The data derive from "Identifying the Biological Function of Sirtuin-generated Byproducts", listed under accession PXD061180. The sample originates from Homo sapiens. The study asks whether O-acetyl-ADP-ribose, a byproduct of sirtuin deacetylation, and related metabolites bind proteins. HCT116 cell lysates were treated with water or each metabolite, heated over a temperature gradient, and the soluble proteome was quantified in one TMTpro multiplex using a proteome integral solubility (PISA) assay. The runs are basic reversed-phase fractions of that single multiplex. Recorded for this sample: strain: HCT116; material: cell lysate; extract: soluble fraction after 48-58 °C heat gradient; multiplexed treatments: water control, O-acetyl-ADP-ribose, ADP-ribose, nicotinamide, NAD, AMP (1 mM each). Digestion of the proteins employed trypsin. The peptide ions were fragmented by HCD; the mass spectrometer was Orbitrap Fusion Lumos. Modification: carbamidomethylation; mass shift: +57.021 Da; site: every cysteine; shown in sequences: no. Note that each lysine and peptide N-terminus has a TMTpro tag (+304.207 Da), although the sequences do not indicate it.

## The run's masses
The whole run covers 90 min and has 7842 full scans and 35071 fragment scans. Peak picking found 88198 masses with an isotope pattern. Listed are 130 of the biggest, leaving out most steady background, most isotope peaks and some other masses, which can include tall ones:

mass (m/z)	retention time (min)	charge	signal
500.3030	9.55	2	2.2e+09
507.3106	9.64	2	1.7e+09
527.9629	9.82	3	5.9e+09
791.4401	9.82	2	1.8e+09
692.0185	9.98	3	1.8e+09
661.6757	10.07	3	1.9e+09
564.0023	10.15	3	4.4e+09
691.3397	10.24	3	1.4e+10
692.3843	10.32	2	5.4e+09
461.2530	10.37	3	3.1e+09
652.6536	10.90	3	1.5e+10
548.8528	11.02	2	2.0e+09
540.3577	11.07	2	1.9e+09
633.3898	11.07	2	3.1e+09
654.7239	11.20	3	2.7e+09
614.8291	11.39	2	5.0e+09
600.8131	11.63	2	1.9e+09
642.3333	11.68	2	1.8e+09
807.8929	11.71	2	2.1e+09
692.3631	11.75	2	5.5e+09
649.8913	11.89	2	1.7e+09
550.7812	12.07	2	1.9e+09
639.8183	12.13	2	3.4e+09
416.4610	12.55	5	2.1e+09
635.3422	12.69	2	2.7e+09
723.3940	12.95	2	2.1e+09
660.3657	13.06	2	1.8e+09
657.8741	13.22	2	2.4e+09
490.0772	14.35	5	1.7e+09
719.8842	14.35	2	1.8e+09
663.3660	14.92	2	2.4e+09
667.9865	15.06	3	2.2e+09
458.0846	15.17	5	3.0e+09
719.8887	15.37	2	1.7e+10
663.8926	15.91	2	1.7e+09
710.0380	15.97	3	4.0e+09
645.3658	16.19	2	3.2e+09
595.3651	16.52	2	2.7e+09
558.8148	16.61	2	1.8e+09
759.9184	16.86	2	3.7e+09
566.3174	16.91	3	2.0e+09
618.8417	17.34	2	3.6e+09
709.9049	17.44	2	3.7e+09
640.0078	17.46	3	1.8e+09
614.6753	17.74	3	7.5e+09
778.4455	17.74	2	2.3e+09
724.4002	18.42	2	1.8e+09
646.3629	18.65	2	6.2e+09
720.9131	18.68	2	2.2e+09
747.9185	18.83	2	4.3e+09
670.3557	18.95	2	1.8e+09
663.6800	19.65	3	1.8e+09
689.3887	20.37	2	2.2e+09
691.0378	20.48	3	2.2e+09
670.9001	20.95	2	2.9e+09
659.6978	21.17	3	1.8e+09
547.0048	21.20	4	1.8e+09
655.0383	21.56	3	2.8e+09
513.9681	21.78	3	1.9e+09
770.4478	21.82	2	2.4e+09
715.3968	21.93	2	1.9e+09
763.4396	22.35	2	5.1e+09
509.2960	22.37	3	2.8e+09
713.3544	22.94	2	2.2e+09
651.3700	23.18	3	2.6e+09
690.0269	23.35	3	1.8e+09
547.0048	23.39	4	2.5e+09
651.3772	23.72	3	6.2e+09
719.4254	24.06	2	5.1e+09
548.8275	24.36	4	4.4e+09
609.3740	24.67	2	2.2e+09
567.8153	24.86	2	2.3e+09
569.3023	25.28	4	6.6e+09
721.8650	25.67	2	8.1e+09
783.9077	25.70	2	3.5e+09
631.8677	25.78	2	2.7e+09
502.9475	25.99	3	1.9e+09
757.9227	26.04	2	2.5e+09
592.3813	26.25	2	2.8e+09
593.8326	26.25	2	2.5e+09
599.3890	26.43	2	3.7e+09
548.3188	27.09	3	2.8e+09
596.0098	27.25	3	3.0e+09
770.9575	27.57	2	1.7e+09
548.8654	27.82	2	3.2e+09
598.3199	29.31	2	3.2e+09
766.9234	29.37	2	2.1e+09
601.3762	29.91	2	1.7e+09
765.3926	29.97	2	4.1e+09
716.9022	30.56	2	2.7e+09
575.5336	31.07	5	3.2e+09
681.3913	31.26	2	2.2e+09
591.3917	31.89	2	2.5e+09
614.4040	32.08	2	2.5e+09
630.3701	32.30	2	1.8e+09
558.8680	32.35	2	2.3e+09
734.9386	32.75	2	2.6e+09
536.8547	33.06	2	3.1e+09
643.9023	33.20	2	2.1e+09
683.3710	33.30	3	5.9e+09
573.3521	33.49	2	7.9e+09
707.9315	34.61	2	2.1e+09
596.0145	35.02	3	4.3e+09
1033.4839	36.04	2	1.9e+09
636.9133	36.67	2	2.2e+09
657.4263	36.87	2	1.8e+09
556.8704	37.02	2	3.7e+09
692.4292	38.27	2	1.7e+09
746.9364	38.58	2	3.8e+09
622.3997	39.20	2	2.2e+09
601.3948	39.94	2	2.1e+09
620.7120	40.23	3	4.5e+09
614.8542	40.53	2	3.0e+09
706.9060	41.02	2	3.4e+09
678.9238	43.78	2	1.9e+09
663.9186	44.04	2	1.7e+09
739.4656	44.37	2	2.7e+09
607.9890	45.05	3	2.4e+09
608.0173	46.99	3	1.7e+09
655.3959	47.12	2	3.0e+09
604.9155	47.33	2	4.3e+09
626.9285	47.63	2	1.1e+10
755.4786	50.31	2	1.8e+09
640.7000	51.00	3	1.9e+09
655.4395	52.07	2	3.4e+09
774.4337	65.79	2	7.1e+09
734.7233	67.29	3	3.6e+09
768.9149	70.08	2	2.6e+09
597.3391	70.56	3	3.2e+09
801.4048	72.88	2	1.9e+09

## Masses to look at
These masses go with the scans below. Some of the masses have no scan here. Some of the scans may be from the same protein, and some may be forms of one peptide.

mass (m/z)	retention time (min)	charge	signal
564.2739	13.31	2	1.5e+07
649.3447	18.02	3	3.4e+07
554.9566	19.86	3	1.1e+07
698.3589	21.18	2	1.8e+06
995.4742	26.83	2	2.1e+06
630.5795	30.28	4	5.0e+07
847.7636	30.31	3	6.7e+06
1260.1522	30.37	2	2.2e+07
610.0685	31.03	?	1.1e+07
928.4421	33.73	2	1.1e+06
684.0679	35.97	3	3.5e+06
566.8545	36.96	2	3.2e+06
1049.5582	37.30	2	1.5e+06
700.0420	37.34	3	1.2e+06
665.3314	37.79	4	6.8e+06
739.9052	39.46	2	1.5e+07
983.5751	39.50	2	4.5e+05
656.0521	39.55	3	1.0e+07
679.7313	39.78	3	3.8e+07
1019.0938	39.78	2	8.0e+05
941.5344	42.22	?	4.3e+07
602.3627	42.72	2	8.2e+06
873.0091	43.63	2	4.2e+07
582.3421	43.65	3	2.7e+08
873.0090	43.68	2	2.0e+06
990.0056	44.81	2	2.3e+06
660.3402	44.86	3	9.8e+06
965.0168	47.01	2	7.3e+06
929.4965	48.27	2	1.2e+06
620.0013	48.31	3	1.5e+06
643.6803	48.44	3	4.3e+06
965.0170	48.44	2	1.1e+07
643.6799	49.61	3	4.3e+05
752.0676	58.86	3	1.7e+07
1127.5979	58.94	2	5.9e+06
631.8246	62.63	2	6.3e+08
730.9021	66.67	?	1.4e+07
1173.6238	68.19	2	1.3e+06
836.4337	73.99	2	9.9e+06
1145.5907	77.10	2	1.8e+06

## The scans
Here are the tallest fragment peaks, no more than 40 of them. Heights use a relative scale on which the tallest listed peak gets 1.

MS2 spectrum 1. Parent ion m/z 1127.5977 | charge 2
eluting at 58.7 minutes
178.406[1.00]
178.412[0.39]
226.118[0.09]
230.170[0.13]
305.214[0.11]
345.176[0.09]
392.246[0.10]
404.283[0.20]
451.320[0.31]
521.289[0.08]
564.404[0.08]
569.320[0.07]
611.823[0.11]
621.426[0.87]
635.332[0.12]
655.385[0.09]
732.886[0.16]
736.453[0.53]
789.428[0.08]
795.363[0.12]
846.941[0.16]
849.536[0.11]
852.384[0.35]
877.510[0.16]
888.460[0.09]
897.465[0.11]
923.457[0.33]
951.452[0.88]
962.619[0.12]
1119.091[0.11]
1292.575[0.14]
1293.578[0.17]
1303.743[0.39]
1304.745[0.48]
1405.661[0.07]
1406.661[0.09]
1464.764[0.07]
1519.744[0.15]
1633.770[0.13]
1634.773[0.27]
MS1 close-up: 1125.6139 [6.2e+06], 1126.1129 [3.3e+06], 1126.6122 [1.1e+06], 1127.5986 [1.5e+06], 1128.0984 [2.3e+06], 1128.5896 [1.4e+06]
What each peak is:
- 451.320: y1
- 564.404: y2
- 621.426: y3
- 736.453: y4
- 849.536: y5
- 962.619: y6
- 1303.743: y9
- 392.246: b1
- 521.289: b2
- 635.332: b3
- 795.363: b4
- 852.384: b5
- 951.452: b6
- 1292.575: b9
- 1405.661: b10
- 1633.770: b12
- 923.457: y14-NH3^2+
- 1119.091: p-NH3^2+
- 305.214: whole tag
- 1293.578: b9 iso1
- 1304.745: y9 iso1
- 1406.661: b10 iso1
Candidates:
  SENCGVPEDLLN[Deamidated]GLK (prob. 0.99)
Source protein: Tetratricopeptide repeat protein 1 (TTC1, Q99614)

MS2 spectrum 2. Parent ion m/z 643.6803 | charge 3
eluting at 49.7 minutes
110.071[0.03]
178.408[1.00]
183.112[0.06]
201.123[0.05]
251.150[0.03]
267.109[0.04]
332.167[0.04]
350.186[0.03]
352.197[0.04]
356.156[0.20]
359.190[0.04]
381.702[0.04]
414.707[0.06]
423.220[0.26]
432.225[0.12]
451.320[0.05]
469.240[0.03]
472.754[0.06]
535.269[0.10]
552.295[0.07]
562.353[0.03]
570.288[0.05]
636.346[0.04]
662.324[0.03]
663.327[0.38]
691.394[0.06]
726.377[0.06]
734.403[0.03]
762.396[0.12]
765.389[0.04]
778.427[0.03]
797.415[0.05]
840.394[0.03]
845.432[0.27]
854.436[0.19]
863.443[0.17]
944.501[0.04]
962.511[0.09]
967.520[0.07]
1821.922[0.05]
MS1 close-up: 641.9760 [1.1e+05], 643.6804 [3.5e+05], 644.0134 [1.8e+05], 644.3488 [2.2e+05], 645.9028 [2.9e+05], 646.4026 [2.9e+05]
What each peak is:
- 356.156: y3
- 469.240: y4
- 570.288: y5
- 726.377: y7
- 797.415: y8
- 854.436: y9
- 967.520: y10
- 535.269: b2
- 663.327: b3
- 762.396: b4
- 863.443: b5
- 962.511: b6
- 845.432: b5-H2O
- 944.501: b6-H2O
- 734.403: a4
- 183.112: VT-H2O internal
- 201.123: VT internal
- 251.150: LH internal
- 267.109: HE internal
- 352.197: TLH internal
- 110.071: immonium H
Candidates:
  DDQVTVIGAGVTLHEA (prob. 0.99)
Source protein: Transketolase (TKT, P29401)

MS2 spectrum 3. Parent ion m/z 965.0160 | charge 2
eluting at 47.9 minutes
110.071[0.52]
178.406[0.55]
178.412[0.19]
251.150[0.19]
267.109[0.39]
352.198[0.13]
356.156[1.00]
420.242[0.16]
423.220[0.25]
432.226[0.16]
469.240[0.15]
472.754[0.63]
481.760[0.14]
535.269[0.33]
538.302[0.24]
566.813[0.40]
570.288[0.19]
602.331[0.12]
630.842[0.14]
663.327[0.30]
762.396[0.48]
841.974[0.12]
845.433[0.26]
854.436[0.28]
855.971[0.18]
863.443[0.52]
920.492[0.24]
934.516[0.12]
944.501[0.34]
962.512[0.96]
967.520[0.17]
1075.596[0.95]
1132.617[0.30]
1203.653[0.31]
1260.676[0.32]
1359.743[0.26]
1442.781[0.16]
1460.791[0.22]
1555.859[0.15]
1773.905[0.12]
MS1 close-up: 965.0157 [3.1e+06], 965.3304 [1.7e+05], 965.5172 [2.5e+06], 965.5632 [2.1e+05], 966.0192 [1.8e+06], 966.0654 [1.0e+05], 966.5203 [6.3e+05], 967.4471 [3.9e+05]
Same neutral mass as scan 2, in a different charge state, but 2 min earlier. Shared peaks include that scan's b4, b5, b6, y3, y4, y5, y9 and y10.
What each peak is:
- 356.156: y3
- 469.240: y4
- 570.288: y5
- 854.436: y9
- 967.520: y10
- 420.242: b1
- 535.269: b2
- 663.327: b3
- 762.396: b4
- 863.443: b5
- 962.512: b6
- 1075.596: b7
- 1132.617: b8
- 1203.653: b9
- 1260.676: b10
- 1359.743: b11
- 1460.791: b12
- 855.971: b14^2+
- 920.492: b15^2+
- 845.433: b5-H2O
- 944.501: b6-H2O
- 1442.781: b12-H2O
- 1555.859: b13-H2O
- 934.516: a6
- 251.150: LH internal
- 267.109: HE internal
- 352.198: TLH internal
- 110.071: immonium H
Candidates:
  DDQVTVIGAGVTLHEA (prob. 0.99)
Source protein: Transketolase (TKT, P29401)

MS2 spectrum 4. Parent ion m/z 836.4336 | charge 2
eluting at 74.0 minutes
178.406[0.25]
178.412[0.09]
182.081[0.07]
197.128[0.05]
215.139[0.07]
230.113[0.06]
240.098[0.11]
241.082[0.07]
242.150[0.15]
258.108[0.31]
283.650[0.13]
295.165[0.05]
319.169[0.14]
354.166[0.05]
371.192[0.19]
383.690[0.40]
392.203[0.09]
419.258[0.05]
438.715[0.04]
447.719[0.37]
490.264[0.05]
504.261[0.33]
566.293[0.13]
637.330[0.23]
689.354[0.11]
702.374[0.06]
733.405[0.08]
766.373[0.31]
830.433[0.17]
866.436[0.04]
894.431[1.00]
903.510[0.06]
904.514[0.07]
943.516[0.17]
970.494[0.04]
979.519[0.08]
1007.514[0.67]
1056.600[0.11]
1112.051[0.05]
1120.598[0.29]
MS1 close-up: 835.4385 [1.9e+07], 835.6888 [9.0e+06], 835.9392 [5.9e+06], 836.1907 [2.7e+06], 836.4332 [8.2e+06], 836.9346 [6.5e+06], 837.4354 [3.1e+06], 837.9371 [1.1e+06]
What each peak is:
- 182.081: y1
- 295.165: y2
- 419.258: b1
- 566.293: b2
- 637.330: b3
- 766.373: b4
- 894.431: b5
- 1007.514: b6
- 1120.598: b7
- 702.374: b4-CH4SO
- 830.433: b5-CH4SO
- 943.516: b6-CH4SO
- 1056.600: b7-CH4SO
- 866.436: a5
- 979.519: a6
- 230.113: EQ-CO internal
- 240.098: EQ-H2O internal
- 242.150: QI internal
- 258.108: EQ internal
- 371.192: EQI internal
Candidates:
  NM[Oxidation]AEQIIQEIY (prob. 0.99)
Source protein: Transketolase (TKT, P29401)

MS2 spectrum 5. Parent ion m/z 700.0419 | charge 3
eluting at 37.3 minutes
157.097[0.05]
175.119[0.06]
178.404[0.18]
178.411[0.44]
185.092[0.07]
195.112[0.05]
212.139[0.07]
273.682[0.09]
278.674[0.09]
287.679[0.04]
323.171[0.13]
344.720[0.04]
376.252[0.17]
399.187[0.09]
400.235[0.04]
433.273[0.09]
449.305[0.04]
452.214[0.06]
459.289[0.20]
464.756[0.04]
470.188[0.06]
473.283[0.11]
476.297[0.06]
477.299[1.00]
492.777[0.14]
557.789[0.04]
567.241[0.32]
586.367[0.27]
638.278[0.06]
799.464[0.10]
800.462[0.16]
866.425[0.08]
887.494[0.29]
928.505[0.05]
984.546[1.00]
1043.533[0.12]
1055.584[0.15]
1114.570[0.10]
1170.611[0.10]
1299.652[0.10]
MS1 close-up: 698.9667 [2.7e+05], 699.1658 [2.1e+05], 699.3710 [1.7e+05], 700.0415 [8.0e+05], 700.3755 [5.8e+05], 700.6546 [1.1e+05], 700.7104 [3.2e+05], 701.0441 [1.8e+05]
What each peak is:
- 175.119: y1
- 473.283: y4
- 586.367: y5
- 800.462: y7
- 887.494: y8
- 984.546: y9
- 492.777: y9^2+
- 1055.584: y10
- 1170.611: y11
- 1299.652: y12
- 376.252: b1
- 477.299: b2
- 799.464: b5
- 928.505: b6
- 1043.533: b7
- 1114.570: b8
- 459.289: b2-H2O
- 449.305: a2
- 157.097: PS-CO internal
- 185.092: PS internal
- 195.112: PP internal
- 323.171: PPQ internal
- 399.187: PSVD internal
- 452.214: PPQE internal
- 470.188: PQED internal
- 567.241: PPQED internal
- 638.278: PPQEDA internal
Candidates:
  ATPPQEDAPSVDIANIR (prob. 0.99)
Source protein: Transketolase (TKT, P29401)

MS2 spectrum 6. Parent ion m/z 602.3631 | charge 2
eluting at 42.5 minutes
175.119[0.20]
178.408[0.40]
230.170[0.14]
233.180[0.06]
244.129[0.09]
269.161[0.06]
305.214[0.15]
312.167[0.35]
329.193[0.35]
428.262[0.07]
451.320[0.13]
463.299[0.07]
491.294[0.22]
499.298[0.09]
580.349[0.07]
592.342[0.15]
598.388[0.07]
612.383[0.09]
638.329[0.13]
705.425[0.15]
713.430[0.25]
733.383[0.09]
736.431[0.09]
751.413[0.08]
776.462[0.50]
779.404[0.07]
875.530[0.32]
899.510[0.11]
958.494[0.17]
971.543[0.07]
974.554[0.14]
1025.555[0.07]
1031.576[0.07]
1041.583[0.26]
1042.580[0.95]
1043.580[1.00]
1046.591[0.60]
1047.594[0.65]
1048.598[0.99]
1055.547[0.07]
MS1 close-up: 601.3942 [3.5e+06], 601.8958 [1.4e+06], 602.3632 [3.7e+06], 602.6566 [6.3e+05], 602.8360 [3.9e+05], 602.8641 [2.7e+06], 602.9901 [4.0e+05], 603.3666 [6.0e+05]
What each peak is:
- 175.119: y1
- 329.193: y3
- 428.262: y4
- 499.298: y5
- 612.383: y6
- 713.430: y7
- 491.294: b1
- 592.342: b2
- 705.425: b3
- 776.462: b4
- 875.530: b5
- 312.167: y3-NH3
- 463.299: a1
- 305.214: whole tag
Candidates:
  WTLAVPGR (prob. 0.99)
Source protein: Guanine nucleotide-binding protein subunit beta-like protein 1 (GNB1L, Q9BYB4)

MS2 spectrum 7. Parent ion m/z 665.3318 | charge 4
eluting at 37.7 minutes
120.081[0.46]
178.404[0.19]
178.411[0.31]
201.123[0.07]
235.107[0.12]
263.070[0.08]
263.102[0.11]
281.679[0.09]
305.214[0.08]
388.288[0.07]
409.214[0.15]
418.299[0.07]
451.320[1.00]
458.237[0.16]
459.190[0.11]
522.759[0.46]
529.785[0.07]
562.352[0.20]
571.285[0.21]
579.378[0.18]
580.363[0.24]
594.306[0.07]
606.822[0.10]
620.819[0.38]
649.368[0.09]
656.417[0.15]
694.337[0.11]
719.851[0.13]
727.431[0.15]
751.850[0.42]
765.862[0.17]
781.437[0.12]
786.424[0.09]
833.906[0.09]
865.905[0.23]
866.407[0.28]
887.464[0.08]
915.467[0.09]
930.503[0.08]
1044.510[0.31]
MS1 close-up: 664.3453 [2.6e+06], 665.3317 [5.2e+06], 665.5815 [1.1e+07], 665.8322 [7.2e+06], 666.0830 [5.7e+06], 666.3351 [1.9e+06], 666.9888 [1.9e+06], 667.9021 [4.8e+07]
What each peak is:
- 451.320: y1
- 579.378: y2
- 781.437: y4
- 418.299: b1
- 649.368: b3
- 786.424: b4
- 915.467: b5
- 458.237: b5^2+
- 1044.510: b6
- 522.759: b6^2+
- 571.285: b7^2+
- 620.819: b8^2+
- 694.337: b9^2+
- 751.850: b10^2+
- 865.905: b12^2+
- 562.352: y2-NH3
- 281.679: y2-NH3^2+
- 235.107: DF-CO internal
- 263.070: M[Oxidation]D internal
- 263.102: DF internal
- 459.190: PVM[Oxidation]D internal
- 120.081: immonium F
- 305.214: whole tag
- 866.407: b12^2+ iso1
Candidates:
  IACHEEPVM[Oxidation]DLDFDSQK (prob. 0.99)
Source protein: Guanine nucleotide-binding protein subunit beta-like protein 1 (GNB1L, Q9BYB4)

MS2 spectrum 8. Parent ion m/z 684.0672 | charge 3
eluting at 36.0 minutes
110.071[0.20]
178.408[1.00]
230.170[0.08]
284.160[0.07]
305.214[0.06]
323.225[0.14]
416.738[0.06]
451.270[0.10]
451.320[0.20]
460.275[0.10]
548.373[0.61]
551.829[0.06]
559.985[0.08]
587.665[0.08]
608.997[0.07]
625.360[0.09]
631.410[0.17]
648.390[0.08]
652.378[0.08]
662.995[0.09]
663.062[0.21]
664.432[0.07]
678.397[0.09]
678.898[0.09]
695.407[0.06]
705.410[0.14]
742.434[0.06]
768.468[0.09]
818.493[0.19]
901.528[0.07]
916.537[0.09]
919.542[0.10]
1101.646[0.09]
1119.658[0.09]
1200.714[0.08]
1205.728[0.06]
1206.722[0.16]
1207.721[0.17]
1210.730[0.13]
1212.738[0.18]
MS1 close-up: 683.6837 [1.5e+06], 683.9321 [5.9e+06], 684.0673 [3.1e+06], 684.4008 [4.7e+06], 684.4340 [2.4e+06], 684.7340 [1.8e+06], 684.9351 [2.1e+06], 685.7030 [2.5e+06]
What each peak is:
- 451.320: y1
- 548.373: y2
- 695.407: y3
- 416.738: y4^2+
- 648.390: b3
- 705.410: b4
- 818.493: b5
- 919.542: b6
- 1119.658: b8
- 678.397: b10^2+
- 631.410: y3-CH4SO
- 768.468: y4-CH4SO
- 901.528: b6-H2O
- 1101.646: b8-H2O
- 1200.714: b9-H2O
- 110.071: immonium H
- 305.214: whole tag
- 678.898: b10^2+ iso1
Candidates:
  TIEGITVTVHM[Oxidation]PK (prob. 0.99)
Source protein: AP-3 complex subunit mu-1 (AP3M1, Q9Y2T2)

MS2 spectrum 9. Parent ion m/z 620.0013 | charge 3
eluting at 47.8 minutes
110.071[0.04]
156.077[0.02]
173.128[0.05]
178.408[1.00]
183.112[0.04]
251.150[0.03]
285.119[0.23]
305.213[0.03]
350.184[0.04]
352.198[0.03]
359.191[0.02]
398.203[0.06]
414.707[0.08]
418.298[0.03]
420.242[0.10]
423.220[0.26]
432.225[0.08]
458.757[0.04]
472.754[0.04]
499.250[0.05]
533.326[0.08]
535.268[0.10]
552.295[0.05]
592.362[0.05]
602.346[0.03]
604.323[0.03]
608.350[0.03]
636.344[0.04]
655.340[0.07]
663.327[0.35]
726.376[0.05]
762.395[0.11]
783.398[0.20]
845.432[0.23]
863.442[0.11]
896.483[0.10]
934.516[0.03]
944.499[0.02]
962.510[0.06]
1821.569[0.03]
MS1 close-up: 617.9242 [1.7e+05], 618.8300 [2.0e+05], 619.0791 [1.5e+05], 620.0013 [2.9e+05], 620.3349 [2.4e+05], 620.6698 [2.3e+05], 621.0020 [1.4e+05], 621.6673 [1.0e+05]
Compared with scan 3, this peptide measures about 71.04 Da lighter. Recurring here: that scan's b1, b2, b3, b4, b5 and b6. Moved by the same mass: scan 3's y3 to 285.119 (y2 here), y4 to 398.203 (y3 here), y5 to 499.250 (y4 here), y9 to 783.398 (y8 here), y10 to 896.483 (y9 here).
What each peak is:
- 285.119: y2
- 398.203: y3
- 499.250: y4
- 655.340: y6
- 726.376: y7
- 783.398: y8
- 896.483: y9
- 420.242: b1
- 535.268: b2
- 663.327: b3
- 762.395: b4
- 863.442: b5
- 962.510: b6
- 845.432: b5-H2O
- 944.499: b6-H2O
- 934.516: a6
- 251.150: LH internal
- 352.198: TLH internal
- 110.071: immonium H
- 305.213: whole tag
Candidates:
  DDQVTVIGAGVTLHE (prob. 0.99)
Source protein: Transketolase (TKT, P29401)

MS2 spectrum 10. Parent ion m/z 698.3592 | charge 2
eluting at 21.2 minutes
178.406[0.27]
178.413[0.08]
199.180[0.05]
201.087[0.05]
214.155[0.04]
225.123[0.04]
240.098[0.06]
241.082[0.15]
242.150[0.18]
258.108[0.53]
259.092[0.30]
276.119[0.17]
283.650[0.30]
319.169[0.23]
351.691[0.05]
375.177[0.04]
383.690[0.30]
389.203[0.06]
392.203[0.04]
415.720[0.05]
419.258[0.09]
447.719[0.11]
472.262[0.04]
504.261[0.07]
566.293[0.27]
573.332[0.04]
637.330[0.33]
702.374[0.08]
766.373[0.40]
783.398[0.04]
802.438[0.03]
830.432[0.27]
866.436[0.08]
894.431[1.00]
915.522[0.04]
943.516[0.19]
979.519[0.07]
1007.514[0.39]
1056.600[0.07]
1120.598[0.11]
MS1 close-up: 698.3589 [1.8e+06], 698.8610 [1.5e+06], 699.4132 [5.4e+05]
Compared with scan 4, this peptide measures about 276.15 Da lighter. The peaks in common include that scan's b1, b2, b3, b4, b5, b6 and b7.
What each peak is:
- 276.119: y2
- 389.203: y3
- 830.432: y7
- 419.258: b1
- 566.293: b2
- 637.330: b3
- 766.373: b4
- 894.431: b5
- 1007.514: b6
- 1120.598: b7
- 258.108: y2-H2O
- 259.092: y2-NH3
- 573.332: b3-CH4SO
- 702.374: b4-CH4SO
- 943.516: b6-CH4SO
- 1056.600: b7-CH4SO
- 866.436: a5
- 979.519: a6
- 201.087: AE internal
- 214.155: QI-CO internal
- 242.150: QI internal
Candidates:
  NM[Oxidation]AEQIIQE (prob. 0.99)
Source protein: Transketolase (TKT, P29401)

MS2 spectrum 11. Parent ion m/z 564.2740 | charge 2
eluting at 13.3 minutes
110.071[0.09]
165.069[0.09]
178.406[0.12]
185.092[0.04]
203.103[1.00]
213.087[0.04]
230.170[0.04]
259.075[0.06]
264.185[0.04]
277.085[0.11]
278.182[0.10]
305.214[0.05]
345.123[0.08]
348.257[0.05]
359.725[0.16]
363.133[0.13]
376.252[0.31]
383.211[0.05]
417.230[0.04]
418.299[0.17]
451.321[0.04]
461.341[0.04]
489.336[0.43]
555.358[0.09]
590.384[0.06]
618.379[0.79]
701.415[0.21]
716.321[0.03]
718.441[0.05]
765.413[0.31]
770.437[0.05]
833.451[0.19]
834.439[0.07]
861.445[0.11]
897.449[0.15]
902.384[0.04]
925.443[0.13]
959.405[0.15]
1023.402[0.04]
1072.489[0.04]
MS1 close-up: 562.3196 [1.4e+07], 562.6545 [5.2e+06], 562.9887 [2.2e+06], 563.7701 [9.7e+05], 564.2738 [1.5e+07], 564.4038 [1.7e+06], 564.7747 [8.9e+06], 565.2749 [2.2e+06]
What each peak is:
- 203.103: y2
- 363.133: y3
- 376.252: b1
- 489.336: b2
- 618.379: b3
- 765.413: b4
- 925.443: b5
- 185.092: y2-H2O
- 345.123: y3-H2O
- 701.415: b4-CH4SO
- 861.445: b5-CH4SO
- 348.257: a1
- 461.341: a2
- 590.384: a3
- 897.449: a5
- 259.075: EM[Oxidation]-H2O internal
- 277.085: EM[Oxidation] internal
- 305.214: whole tag
Candidates:
  ALEM[Oxidation]CPS (prob. 0.99)
Source protein: Tetratricopeptide repeat protein 1 (TTC1, Q99614)

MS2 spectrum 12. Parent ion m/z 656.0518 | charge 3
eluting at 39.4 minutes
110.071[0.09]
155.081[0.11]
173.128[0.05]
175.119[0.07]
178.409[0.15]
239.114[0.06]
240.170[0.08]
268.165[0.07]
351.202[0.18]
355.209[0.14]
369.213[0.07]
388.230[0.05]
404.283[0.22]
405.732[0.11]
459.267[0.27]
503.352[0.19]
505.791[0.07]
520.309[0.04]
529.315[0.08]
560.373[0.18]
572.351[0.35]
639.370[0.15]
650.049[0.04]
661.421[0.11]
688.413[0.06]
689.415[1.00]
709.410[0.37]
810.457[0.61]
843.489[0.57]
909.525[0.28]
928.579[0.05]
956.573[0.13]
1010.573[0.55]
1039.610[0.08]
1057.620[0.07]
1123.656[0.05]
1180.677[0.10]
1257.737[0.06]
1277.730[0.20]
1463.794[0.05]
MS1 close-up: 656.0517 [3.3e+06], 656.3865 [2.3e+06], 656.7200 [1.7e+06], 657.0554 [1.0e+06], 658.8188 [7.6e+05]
What each peak is:
- 175.119: y1
- 388.230: y3
- 459.267: y4
- 572.351: y5
- 709.410: y6
- 355.209: y6^2+
- 810.457: y7
- 405.732: y7^2+
- 909.525: y8
- 1010.573: y9
- 505.791: y9^2+
- 1123.656: y10
- 1180.677: y11
- 1277.730: y12
- 639.370: y12^2+
- 1463.794: y14
- 404.283: b1
- 503.352: b2
- 560.373: b3
- 689.415: b4
- 843.489: b6
- 956.573: b7
- 1057.620: b8
- 1257.737: b10
- 1039.610: b8-H2O
- 661.421: a4
- 928.579: a7
- 650.049: p-H2O^3+
- 155.081: PG internal
- 239.114: TH internal
- 268.165: PGI internal
- 369.213: PGIT internal
- 110.071: immonium H
Candidates:
  VVGEPGITVTHLAVNR (prob. 0.99)
Source protein: Transketolase (TKT, P29401)

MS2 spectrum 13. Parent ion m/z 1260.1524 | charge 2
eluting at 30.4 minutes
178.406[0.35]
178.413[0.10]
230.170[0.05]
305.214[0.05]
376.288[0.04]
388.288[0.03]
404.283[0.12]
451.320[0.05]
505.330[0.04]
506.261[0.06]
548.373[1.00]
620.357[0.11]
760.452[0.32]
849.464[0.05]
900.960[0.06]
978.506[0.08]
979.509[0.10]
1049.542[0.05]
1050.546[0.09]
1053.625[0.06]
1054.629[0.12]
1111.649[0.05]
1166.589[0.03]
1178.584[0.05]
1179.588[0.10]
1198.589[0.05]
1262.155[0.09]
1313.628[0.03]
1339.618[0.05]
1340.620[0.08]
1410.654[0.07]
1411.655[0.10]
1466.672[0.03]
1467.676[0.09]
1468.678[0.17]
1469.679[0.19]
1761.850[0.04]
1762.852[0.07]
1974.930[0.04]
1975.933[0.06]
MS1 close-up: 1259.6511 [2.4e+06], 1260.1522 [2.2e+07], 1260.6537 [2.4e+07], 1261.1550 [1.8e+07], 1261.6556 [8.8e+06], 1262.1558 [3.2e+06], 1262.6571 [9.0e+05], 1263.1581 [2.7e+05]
What each peak is:
- 451.320: y1
- 548.373: y2
- 760.452: y4
- 1053.625: y7
- 404.283: b1
- 505.330: b2
- 620.357: b3
- 849.464: b5
- 978.506: b6
- 1049.542: b7
- 1178.584: b8
- 1466.672: b11
- 376.288: a1
- 506.261: PPVPD internal
- 305.214: whole tag
Candidates:
  VTDTQEAECAGPPVPDPK (prob. 0.99)
Source protein: Tetratricopeptide repeat protein 1 (TTC1, Q99614)

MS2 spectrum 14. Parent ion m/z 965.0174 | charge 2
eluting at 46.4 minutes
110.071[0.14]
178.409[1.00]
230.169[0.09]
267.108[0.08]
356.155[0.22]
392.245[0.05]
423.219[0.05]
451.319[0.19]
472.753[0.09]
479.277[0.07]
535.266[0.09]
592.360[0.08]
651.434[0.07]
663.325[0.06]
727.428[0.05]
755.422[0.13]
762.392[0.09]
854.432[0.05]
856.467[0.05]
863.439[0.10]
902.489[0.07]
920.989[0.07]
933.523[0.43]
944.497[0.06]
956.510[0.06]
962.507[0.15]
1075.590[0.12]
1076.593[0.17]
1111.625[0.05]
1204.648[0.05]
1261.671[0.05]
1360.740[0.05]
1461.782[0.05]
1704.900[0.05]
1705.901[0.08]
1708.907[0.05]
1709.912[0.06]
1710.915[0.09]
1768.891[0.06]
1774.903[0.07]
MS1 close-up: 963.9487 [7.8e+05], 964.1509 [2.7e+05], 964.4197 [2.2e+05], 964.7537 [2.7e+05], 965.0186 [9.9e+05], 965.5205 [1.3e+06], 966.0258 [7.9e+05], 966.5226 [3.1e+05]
Same neutral mass as scan 2, at another charge, but 3 min earlier. Recurring here: scan 2's b2, b3, b4, b5, b6, y3 and y9.
What each peak is:
- 356.155: y3
- 854.432: y9
- 535.266: b2
- 663.325: b3
- 762.392: b4
- 863.439: b5
- 962.507: b6
- 1075.590: b7
- 1710.915: b14
- 944.497: b6-H2O
- 392.245: a1
- 110.071: immonium H
Candidates:
  DDQVTVIGAGVTLHEA (prob. 0.99)
Source protein: Transketolase (TKT, P29401)

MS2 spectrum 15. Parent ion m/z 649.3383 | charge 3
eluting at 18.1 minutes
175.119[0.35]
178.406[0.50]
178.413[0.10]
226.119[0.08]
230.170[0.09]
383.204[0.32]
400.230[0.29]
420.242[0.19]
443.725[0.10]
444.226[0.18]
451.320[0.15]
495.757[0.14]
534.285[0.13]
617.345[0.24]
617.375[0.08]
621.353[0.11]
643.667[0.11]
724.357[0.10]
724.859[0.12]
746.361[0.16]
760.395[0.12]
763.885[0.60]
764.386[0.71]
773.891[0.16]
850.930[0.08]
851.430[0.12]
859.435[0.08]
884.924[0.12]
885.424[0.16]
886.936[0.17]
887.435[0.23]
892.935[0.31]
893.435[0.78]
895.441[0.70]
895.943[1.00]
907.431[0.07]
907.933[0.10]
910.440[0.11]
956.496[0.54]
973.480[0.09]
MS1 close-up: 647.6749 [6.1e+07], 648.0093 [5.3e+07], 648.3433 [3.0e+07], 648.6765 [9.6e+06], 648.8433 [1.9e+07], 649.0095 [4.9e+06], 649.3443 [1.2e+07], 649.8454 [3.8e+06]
What each peak is:
- 175.119: y1
- 400.230: y4
- 746.361: y7
- 956.496: y9
- 763.885: y13^2+
- 420.242: b1
- 534.285: b2
- 495.757: b5^2+
- 724.357: b9^2+
- 773.891: b10^2+
- 850.930: b12^2+
- 383.204: y4-NH3
- 973.480: b5-NH3
- 643.667: p-NH3^3+
- 226.119: PGA internal
- 724.859: b9^2+ iso1
- 764.386: y13^2+ iso1
- 851.430: b12^2+ iso1
Candidates:
  DNWNRPICSVPGAR (prob. 0.99)
Source protein: Serine palmitoyltransferase 2 (SPTLC2, O15270)

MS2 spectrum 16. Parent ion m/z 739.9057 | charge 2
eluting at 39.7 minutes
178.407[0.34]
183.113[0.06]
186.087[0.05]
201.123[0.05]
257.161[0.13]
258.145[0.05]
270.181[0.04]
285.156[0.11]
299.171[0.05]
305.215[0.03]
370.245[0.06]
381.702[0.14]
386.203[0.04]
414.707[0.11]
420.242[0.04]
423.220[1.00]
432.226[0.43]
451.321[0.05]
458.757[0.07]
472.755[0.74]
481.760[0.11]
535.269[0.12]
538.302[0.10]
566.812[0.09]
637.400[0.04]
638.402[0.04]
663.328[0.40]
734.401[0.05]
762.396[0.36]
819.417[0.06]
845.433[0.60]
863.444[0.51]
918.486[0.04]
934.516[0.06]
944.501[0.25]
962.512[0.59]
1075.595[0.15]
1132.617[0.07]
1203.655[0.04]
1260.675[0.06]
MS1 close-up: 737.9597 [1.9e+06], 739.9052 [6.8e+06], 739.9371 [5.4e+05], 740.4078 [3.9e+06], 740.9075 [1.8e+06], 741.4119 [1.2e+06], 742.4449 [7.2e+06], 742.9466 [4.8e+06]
Relative to scan 9, the neutral mass is about 379.19 Da lighter. The peaks in common include that scan's b1, b2, b3, b4, b5 and b6.
What each peak is:
- 420.242: b1
- 535.269: b2
- 663.328: b3
- 762.396: b4
- 863.444: b5
- 962.512: b6
- 1075.595: b7
- 1132.617: b8
- 1203.655: b9
- 1260.675: b10
- 201.123: y2-H2O
- 258.145: y3-H2O
- 386.203: y5-H2O
- 845.433: b5-H2O
- 944.501: b6-H2O
- 734.401: a4
- 934.516: a6
- 186.087: GAG internal
- 270.181: VIG internal
- 285.156: GAGV internal
- 299.171: IGAG internal
- 305.215: whole tag
Candidates:
  DDQVTVIGAGVT (prob. 0.99)
Source protein: Transketolase (TKT, P29401)

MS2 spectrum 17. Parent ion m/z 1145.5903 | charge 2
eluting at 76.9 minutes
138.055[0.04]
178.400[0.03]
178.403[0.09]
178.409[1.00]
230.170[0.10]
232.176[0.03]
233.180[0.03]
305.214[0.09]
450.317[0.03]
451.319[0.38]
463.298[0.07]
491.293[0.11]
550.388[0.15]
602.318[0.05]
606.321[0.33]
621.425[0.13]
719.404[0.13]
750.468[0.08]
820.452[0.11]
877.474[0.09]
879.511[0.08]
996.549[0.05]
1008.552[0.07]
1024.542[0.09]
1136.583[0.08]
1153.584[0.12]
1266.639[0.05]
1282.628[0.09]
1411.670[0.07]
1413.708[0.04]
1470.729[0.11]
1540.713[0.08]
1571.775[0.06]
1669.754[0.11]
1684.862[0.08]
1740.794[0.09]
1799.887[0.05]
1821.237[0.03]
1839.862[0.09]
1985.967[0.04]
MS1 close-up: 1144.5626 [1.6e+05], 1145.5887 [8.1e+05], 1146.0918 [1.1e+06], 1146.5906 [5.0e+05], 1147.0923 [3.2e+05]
What each peak is:
- 451.319: y1
- 550.388: y2
- 621.425: y3
- 750.468: y4
- 879.511: y5
- 1008.552: y6
- 1266.639: y8
- 1413.708: y9
- 1470.729: y10
- 1571.775: y11
- 1684.862: y12
- 1799.887: y13
- 491.293: b1
- 606.321: b2
- 719.404: b3
- 820.452: b4
- 877.474: b5
- 1024.542: b6
- 1153.584: b7
- 1282.628: b8
- 1411.670: b9
- 1540.713: b10
- 1669.754: b11
- 1740.794: b12
- 1839.862: b13
- 463.298: a1
- 996.549: a6
- 1136.583: p-H2O^2+
- 305.214: whole tag
Candidates:
  WDLTGFEEEEEAVK (prob. 0.99)
Source protein: Anoctamin-1 (ANO1, Q5XXA6)

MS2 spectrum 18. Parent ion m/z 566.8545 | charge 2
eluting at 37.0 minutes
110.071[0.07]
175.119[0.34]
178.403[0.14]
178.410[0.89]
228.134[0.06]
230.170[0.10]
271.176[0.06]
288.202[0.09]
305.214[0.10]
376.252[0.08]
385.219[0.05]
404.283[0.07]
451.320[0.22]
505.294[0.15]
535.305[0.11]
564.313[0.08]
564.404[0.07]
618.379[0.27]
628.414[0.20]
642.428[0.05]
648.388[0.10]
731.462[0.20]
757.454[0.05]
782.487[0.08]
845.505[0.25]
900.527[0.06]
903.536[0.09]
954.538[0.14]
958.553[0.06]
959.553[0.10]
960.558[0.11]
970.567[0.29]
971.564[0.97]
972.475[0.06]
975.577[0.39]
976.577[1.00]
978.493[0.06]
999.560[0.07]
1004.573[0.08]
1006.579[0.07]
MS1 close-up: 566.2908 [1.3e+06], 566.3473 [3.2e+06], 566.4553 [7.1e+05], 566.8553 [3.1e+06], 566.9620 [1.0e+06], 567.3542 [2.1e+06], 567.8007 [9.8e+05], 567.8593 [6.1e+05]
What each peak is:
- 175.119: y1
- 288.202: y2
- 628.414: y5
- 757.454: y6
- 376.252: b1
- 505.294: b2
- 618.379: b3
- 731.462: b4
- 845.505: b5
- 271.176: y2-NH3
- 385.219: y3-NH3
- 305.214: whole tag
Candidates:
  AELLNLR (prob. 0.99)
Source protein: Transketolase (TKT, P29401)

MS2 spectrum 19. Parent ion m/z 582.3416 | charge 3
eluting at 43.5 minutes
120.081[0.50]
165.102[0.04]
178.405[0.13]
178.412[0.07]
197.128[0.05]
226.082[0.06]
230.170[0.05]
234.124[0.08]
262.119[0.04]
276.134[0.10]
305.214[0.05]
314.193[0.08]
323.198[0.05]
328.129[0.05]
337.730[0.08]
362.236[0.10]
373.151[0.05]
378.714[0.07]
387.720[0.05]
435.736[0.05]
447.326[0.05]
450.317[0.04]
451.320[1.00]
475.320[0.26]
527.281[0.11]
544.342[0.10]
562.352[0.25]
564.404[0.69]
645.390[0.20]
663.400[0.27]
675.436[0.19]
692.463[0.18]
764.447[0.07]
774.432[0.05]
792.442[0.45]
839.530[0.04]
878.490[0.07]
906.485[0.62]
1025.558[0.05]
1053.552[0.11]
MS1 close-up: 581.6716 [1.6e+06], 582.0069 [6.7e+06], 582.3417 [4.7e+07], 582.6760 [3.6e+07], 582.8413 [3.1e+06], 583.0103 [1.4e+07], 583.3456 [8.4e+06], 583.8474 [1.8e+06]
What each peak is:
- 451.320: y1
- 564.404: y2
- 692.463: y3
- 839.530: y4
- 362.236: b1
- 475.320: b2
- 562.352: b3
- 663.400: b4
- 792.442: b5
- 906.485: b6
- 1053.552: b7
- 675.436: y3-NH3
- 544.342: b3-H2O
- 645.390: b4-H2O
- 774.432: b5-H2O
- 447.326: a2
- 764.447: a5
- 878.490: a6
- 1025.558: a7
- 234.124: NF-CO internal
- 262.119: NF internal
- 276.134: FQ internal
- 120.081: immonium F
- 305.214: whole tag
Candidates:
  GLSTENFQIK (prob. 0.99)
Source protein: Tetratricopeptide repeat protein 1 (TTC1, Q99614)

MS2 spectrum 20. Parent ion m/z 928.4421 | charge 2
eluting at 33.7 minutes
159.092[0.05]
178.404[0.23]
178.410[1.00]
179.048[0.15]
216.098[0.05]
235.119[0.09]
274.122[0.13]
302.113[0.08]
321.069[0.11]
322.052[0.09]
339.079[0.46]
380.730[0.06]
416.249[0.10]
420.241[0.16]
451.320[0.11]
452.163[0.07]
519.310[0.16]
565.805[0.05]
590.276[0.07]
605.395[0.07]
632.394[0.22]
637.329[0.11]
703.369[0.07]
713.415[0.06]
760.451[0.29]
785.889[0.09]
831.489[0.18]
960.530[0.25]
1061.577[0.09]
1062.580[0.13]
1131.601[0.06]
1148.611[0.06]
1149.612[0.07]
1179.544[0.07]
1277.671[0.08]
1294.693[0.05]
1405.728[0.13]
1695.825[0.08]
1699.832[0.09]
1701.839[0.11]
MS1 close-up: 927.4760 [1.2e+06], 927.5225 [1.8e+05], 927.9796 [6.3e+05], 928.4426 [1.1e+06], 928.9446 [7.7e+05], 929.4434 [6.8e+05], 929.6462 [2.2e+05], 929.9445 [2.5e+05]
What each peak is:
- 179.048: y1
- 339.079: y2
- 452.163: y3
- 420.241: b1
- 519.310: b2
- 632.394: b3
- 760.451: b4
- 831.489: b5
- 960.530: b6
- 1061.577: b7
- 1148.611: b8
- 321.069: y2-H2O
- 1149.612: b8 iso1
Candidates:
  DVLQAETSQQLCC (prob. 0.99)
Source protein: Sorting nexin-6 (SNX6, Q9UNH7)

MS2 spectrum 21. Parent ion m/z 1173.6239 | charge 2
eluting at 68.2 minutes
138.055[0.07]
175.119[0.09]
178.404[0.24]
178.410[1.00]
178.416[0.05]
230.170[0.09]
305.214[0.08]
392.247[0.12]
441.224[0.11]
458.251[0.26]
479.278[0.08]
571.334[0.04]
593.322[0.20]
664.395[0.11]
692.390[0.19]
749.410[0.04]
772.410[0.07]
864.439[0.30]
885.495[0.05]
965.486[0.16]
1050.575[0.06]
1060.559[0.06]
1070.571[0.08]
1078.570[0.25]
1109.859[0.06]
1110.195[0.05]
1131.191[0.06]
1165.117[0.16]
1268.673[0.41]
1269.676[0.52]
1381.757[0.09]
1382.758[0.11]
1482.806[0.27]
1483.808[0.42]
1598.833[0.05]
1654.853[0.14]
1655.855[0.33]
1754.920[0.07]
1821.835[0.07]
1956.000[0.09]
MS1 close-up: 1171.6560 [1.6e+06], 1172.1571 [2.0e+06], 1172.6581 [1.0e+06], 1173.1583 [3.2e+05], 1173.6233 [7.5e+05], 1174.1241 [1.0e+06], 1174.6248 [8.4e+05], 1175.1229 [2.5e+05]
What each peak is:
- 175.119: y1
- 458.251: y3
- 571.334: y4
- 772.410: y6
- 885.495: y7
- 1070.571: y9
- 1268.673: y11
- 1381.757: y12
- 1482.806: y13
- 1654.853: y15
- 392.247: b1
- 479.278: b2
- 593.322: b3
- 692.390: b4
- 749.410: b5
- 864.439: b6
- 965.486: b7
- 1078.570: b8
- 441.224: y3-NH3
- 1060.559: b8-H2O
- 664.395: a4
- 1050.575: a8
- 1165.117: p-NH3^2+
- 305.214: whole tag
- 1269.676: y11 iso1
- 1382.758: y12 iso1
- 1483.808: y13 iso1
Candidates:
  SSNVGDTLPTGQLSNIPWR (prob. 0.99)
Source protein: AP-3 complex subunit mu-1 (AP3M1, Q9Y2T2)

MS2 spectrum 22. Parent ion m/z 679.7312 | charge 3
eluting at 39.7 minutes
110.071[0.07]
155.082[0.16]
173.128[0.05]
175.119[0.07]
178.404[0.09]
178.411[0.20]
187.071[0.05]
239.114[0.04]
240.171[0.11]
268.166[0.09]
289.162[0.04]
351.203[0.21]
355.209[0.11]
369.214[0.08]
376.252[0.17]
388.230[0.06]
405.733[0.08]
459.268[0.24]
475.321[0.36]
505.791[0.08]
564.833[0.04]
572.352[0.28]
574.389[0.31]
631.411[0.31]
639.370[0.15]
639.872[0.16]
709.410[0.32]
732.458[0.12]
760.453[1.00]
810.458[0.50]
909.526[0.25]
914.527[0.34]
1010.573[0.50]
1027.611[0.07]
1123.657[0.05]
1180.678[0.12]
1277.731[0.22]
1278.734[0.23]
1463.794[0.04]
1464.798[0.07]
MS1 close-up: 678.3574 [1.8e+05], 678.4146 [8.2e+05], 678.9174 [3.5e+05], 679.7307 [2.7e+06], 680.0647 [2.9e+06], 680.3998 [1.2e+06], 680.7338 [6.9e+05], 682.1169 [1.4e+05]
Relative to scan 12, the neutral mass is about 71.04 Da heavier. Shared peaks include scan 12's y8, y9, y9^2+, y10, y11, y12, y12^2+ and y14. Shifted by that mass: that scan's b1 to 475.321 (b2 here), b2 to 574.389 (b3 here), b3 to 631.411 (b4 here), b4 to 760.453 (b5 here), b6 to 914.527 (b7 here).
What each peak is:
- 175.119: y1
- 289.162: y2
- 388.230: y3
- 459.268: y4
- 572.352: y5
- 709.410: y6
- 355.209: y6^2+
- 810.458: y7
- 405.733: y7^2+
- 909.526: y8
- 1010.573: y9
- 505.791: y9^2+
- 1123.657: y10
- 1180.678: y11
- 1277.731: y12
- 639.370: y12^2+
- 1463.794: y14
- 376.252: b1
- 475.321: b2
- 574.389: b3
- 631.411: b4
- 760.453: b5
- 914.527: b7
- 1027.611: b8
- 732.458: a5
- 155.082: PG internal
- 187.071: GE internal
- 239.114: TH internal
- 268.166: PGI internal
- 369.214: PGIT internal
- 110.071: immonium H
- 639.872: y12^2+ iso1
- 1278.734: y12 iso1
- 1464.798: y14 iso1
Candidates:
  AVVGEPGITVTHLAVNR (prob. 0.99)
Source protein: Transketolase (TKT, P29401)

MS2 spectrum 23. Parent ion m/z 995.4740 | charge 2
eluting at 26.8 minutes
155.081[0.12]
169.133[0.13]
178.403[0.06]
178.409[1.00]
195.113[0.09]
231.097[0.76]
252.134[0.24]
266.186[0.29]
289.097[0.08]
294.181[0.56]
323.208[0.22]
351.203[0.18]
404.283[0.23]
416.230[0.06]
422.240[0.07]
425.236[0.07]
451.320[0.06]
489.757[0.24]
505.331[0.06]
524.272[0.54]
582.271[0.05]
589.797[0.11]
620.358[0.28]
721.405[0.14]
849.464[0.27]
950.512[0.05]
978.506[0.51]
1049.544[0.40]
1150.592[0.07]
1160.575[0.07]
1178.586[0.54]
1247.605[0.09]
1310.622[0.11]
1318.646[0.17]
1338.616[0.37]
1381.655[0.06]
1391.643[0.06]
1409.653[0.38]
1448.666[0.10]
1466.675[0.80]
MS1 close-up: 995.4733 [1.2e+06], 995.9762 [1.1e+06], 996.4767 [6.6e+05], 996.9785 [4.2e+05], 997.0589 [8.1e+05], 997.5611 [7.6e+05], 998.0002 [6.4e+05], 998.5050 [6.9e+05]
Relative to scan 13, this peptide measures about 529.36 Da lighter. Recurring here: scan 13's b1, b2, b3, b5, b6, b7, b8 and b11. Shifted by that mass: scan 13's y4 to 231.097 (y2 here), y7 to 524.272 (y5 here).
What each peak is:
- 231.097: y2
- 524.272: y5
- 404.283: b1
- 505.331: b2
- 620.358: b3
- 721.405: b4
- 849.464: b5
- 978.506: b6
- 1049.544: b7
- 1178.586: b8
- 1338.616: b9
- 1409.653: b10
- 1466.675: b11
- 1160.575: b8-H2O
- 1391.643: b10-H2O
- 1448.666: b11-H2O
- 950.512: a6
- 1150.592: a8
- 1310.622: a9
- 1381.655: a10
- 155.081: GP internal
- 195.113: PP internal
- 252.134: GPP internal
- 289.097: CAG internal
- 294.181: PPV internal
- 351.203: GPPV internal
Candidates:
  VTDTQEAECAGPPVPD (prob. 0.99)
Source protein: Tetratricopeptide repeat protein 1 (TTC1, Q99614)

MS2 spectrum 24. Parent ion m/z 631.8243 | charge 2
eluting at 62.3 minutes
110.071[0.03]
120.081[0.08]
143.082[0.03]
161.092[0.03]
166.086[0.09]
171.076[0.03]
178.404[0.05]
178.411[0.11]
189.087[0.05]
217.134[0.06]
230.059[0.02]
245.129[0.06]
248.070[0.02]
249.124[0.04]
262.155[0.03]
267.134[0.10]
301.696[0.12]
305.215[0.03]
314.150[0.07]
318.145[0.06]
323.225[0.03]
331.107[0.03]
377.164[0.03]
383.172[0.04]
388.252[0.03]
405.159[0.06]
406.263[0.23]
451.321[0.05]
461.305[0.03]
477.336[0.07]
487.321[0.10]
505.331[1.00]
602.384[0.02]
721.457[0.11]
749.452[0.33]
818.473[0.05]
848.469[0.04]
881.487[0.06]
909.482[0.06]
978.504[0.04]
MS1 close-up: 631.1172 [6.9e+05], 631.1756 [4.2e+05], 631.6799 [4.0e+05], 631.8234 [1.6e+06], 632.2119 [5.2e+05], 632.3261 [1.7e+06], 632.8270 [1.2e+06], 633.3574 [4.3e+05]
What each peak is:
- 166.086: y1
- 267.134: y2
- 406.263: b1
- 505.331: b2
- 602.384: b3
- 749.452: b4
- 909.482: b5
- 249.124: y2-H2O
- 487.321: b2-H2O
- 978.504: b6-H2O
- 477.336: a2
- 721.457: a4
- 881.487: a5
- 161.092: ST-CO internal
- 171.076: ST-H2O internal
- 189.087: ST internal
- 217.134: PF-CO internal
- 230.059: CS-H2O internal
- 245.129: PF internal
- 248.070: CS internal
- 405.159: PFC internal
- 120.081: immonium F
- 305.215: whole tag
Candidates:
  TVPFCSTF (prob. 0.99)
Source protein: Transketolase (TKT, P29401)

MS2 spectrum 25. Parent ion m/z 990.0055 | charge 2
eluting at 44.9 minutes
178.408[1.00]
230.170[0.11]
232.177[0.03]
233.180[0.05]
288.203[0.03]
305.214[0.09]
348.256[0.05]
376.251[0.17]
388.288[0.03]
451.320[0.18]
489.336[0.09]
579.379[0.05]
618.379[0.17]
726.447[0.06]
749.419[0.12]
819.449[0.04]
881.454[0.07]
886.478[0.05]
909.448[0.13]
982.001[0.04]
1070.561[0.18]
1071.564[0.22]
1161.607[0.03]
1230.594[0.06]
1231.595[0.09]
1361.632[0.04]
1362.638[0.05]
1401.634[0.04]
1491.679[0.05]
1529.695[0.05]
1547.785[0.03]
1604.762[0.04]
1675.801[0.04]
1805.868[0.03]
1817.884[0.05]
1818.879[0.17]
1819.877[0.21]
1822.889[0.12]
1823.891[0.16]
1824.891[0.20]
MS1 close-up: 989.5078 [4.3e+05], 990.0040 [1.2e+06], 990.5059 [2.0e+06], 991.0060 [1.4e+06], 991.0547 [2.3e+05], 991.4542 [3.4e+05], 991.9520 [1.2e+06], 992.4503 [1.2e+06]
Relative to scan 11, this peptide measures about 851.46 Da heavier. Shared peaks include that scan's b1, b2 and b3.
What each peak is:
- 451.320: y1
- 579.379: y2
- 726.447: y3
- 886.478: y4
- 1070.561: y6
- 1230.594: y7
- 1361.632: y8
- 376.251: b1
- 489.336: b2
- 618.379: b3
- 749.419: b4
- 909.448: b5
- 348.256: a1
- 881.454: a5
- 305.214: whole tag
- 1071.564: y6 iso1
- 1231.595: y7 iso1
- 1362.638: y8 iso1
Candidates:
  ALEMCPSCFQK (prob. 0.99)
Source protein: Tetratricopeptide repeat protein 1 (TTC1, Q99614)

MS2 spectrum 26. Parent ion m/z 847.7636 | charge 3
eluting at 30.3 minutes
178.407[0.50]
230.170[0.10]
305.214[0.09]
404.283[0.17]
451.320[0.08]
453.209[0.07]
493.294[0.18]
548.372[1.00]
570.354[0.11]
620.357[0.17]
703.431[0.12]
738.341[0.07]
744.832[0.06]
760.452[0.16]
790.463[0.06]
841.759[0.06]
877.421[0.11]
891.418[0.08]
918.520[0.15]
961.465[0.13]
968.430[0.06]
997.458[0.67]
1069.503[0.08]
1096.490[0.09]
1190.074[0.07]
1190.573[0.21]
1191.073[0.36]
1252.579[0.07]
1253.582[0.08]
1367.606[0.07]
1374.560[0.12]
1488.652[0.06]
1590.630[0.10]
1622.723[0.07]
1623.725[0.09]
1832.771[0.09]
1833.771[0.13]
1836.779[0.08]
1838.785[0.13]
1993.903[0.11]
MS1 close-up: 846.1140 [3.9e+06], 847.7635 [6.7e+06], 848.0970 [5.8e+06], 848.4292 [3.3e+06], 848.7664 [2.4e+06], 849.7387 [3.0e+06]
What each peak is: no assignments
Candidates: none found

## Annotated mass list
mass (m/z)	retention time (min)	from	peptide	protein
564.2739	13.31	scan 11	ALEM[Oxidation]CPS	TTC1
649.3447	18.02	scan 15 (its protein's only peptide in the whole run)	DNWNRPICSVPGAR	SPTLC2 (rests on one peptide)
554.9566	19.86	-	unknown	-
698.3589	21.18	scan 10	NM[Oxidation]AEQIIQE	TKT
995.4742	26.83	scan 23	VTDTQEAECAGPPVPD	TTC1
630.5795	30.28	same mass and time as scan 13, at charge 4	VTDTQEAECAGPPVPDPK	TTC1
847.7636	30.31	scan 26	unknown	-
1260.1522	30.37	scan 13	VTDTQEAECAGPPVPDPK	TTC1
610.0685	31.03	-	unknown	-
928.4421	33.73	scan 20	DVLQAETSQQLCC	SNX6
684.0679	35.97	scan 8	TIEGITVTVHM[Oxidation]PK	AP3M1
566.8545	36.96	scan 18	AELLNLR	TKT
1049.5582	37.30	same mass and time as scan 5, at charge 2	ATPPQEDAPSVDIANIR	TKT
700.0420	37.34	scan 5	ATPPQEDAPSVDIANIR	TKT
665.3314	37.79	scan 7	IACHEEPVM[Oxidation]DLDFDSQK	GNB1L
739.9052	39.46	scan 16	DDQVTVIGAGVT	TKT
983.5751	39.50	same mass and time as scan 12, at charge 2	VVGEPGITVTHLAVNR	TKT
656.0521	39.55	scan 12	VVGEPGITVTHLAVNR	TKT
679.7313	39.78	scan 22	AVVGEPGITVTHLAVNR	TKT
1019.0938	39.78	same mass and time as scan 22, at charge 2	AVVGEPGITVTHLAVNR	TKT
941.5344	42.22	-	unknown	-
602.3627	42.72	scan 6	WTLAVPGR	GNB1L
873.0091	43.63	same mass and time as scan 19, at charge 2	GLSTENFQIK	TTC1
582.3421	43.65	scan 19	GLSTENFQIK	TTC1
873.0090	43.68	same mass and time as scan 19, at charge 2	GLSTENFQIK	TTC1
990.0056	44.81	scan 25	ALEMCPSCFQK	TTC1
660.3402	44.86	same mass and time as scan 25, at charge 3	ALEMCPSCFQK	TTC1
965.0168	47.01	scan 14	DDQVTVIGAGVTLHEA	TKT
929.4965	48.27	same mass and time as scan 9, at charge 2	DDQVTVIGAGVTLHE	TKT
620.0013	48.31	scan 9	DDQVTVIGAGVTLHE	TKT
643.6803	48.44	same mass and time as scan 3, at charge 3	DDQVTVIGAGVTLHEA	TKT
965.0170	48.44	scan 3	DDQVTVIGAGVTLHEA	TKT
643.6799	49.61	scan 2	DDQVTVIGAGVTLHEA	TKT
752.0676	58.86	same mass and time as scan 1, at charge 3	SENCGVPEDLLN[Deamidated]GLK	TTC1
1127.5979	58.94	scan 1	SENCGVPEDLLN[Deamidated]GLK	TTC1
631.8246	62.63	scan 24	TVPFCSTF	TKT
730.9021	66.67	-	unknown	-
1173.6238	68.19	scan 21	SSNVGDTLPTGQLSNIPWR	AP3M1
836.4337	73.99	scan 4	NM[Oxidation]AEQIIQEIY	TKT
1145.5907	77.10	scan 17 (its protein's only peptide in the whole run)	WDLTGFEEEEEAVK	ANO1 (rests on one peptide)

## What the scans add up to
- Scans 1, 11, 13, 19, 23 and 25: 6 peptides of Tetratricopeptide repeat protein 1 (TTC1, Q99614). These scans cover residues 5-37, 142-152 and 263-272 of its 292 residues.
- Scans 2, 3, 4, 5, 9, 10, 12, 14, 16, 18, 22 and 24: 10 peptides of Transketolase (TKT, P29401). These scans cover residues 95-101, 265-275, 286-302, 382-389, 500-515 and 575-591 of its 623 residues.
- Scans 6 and 7: 2 peptides of Guanine nucleotide-binding protein subunit beta-like protein 1 (GNB1L, Q9BYB4). These scans cover residues 128-135 and 204-220 of its 327 residues.
- Scans 8 and 21: 2 peptides of AP-3 complex subunit mu-1 (AP3M1, Q9Y2T2). These scans cover residues 150-168 and 304-316 of its 418 residues.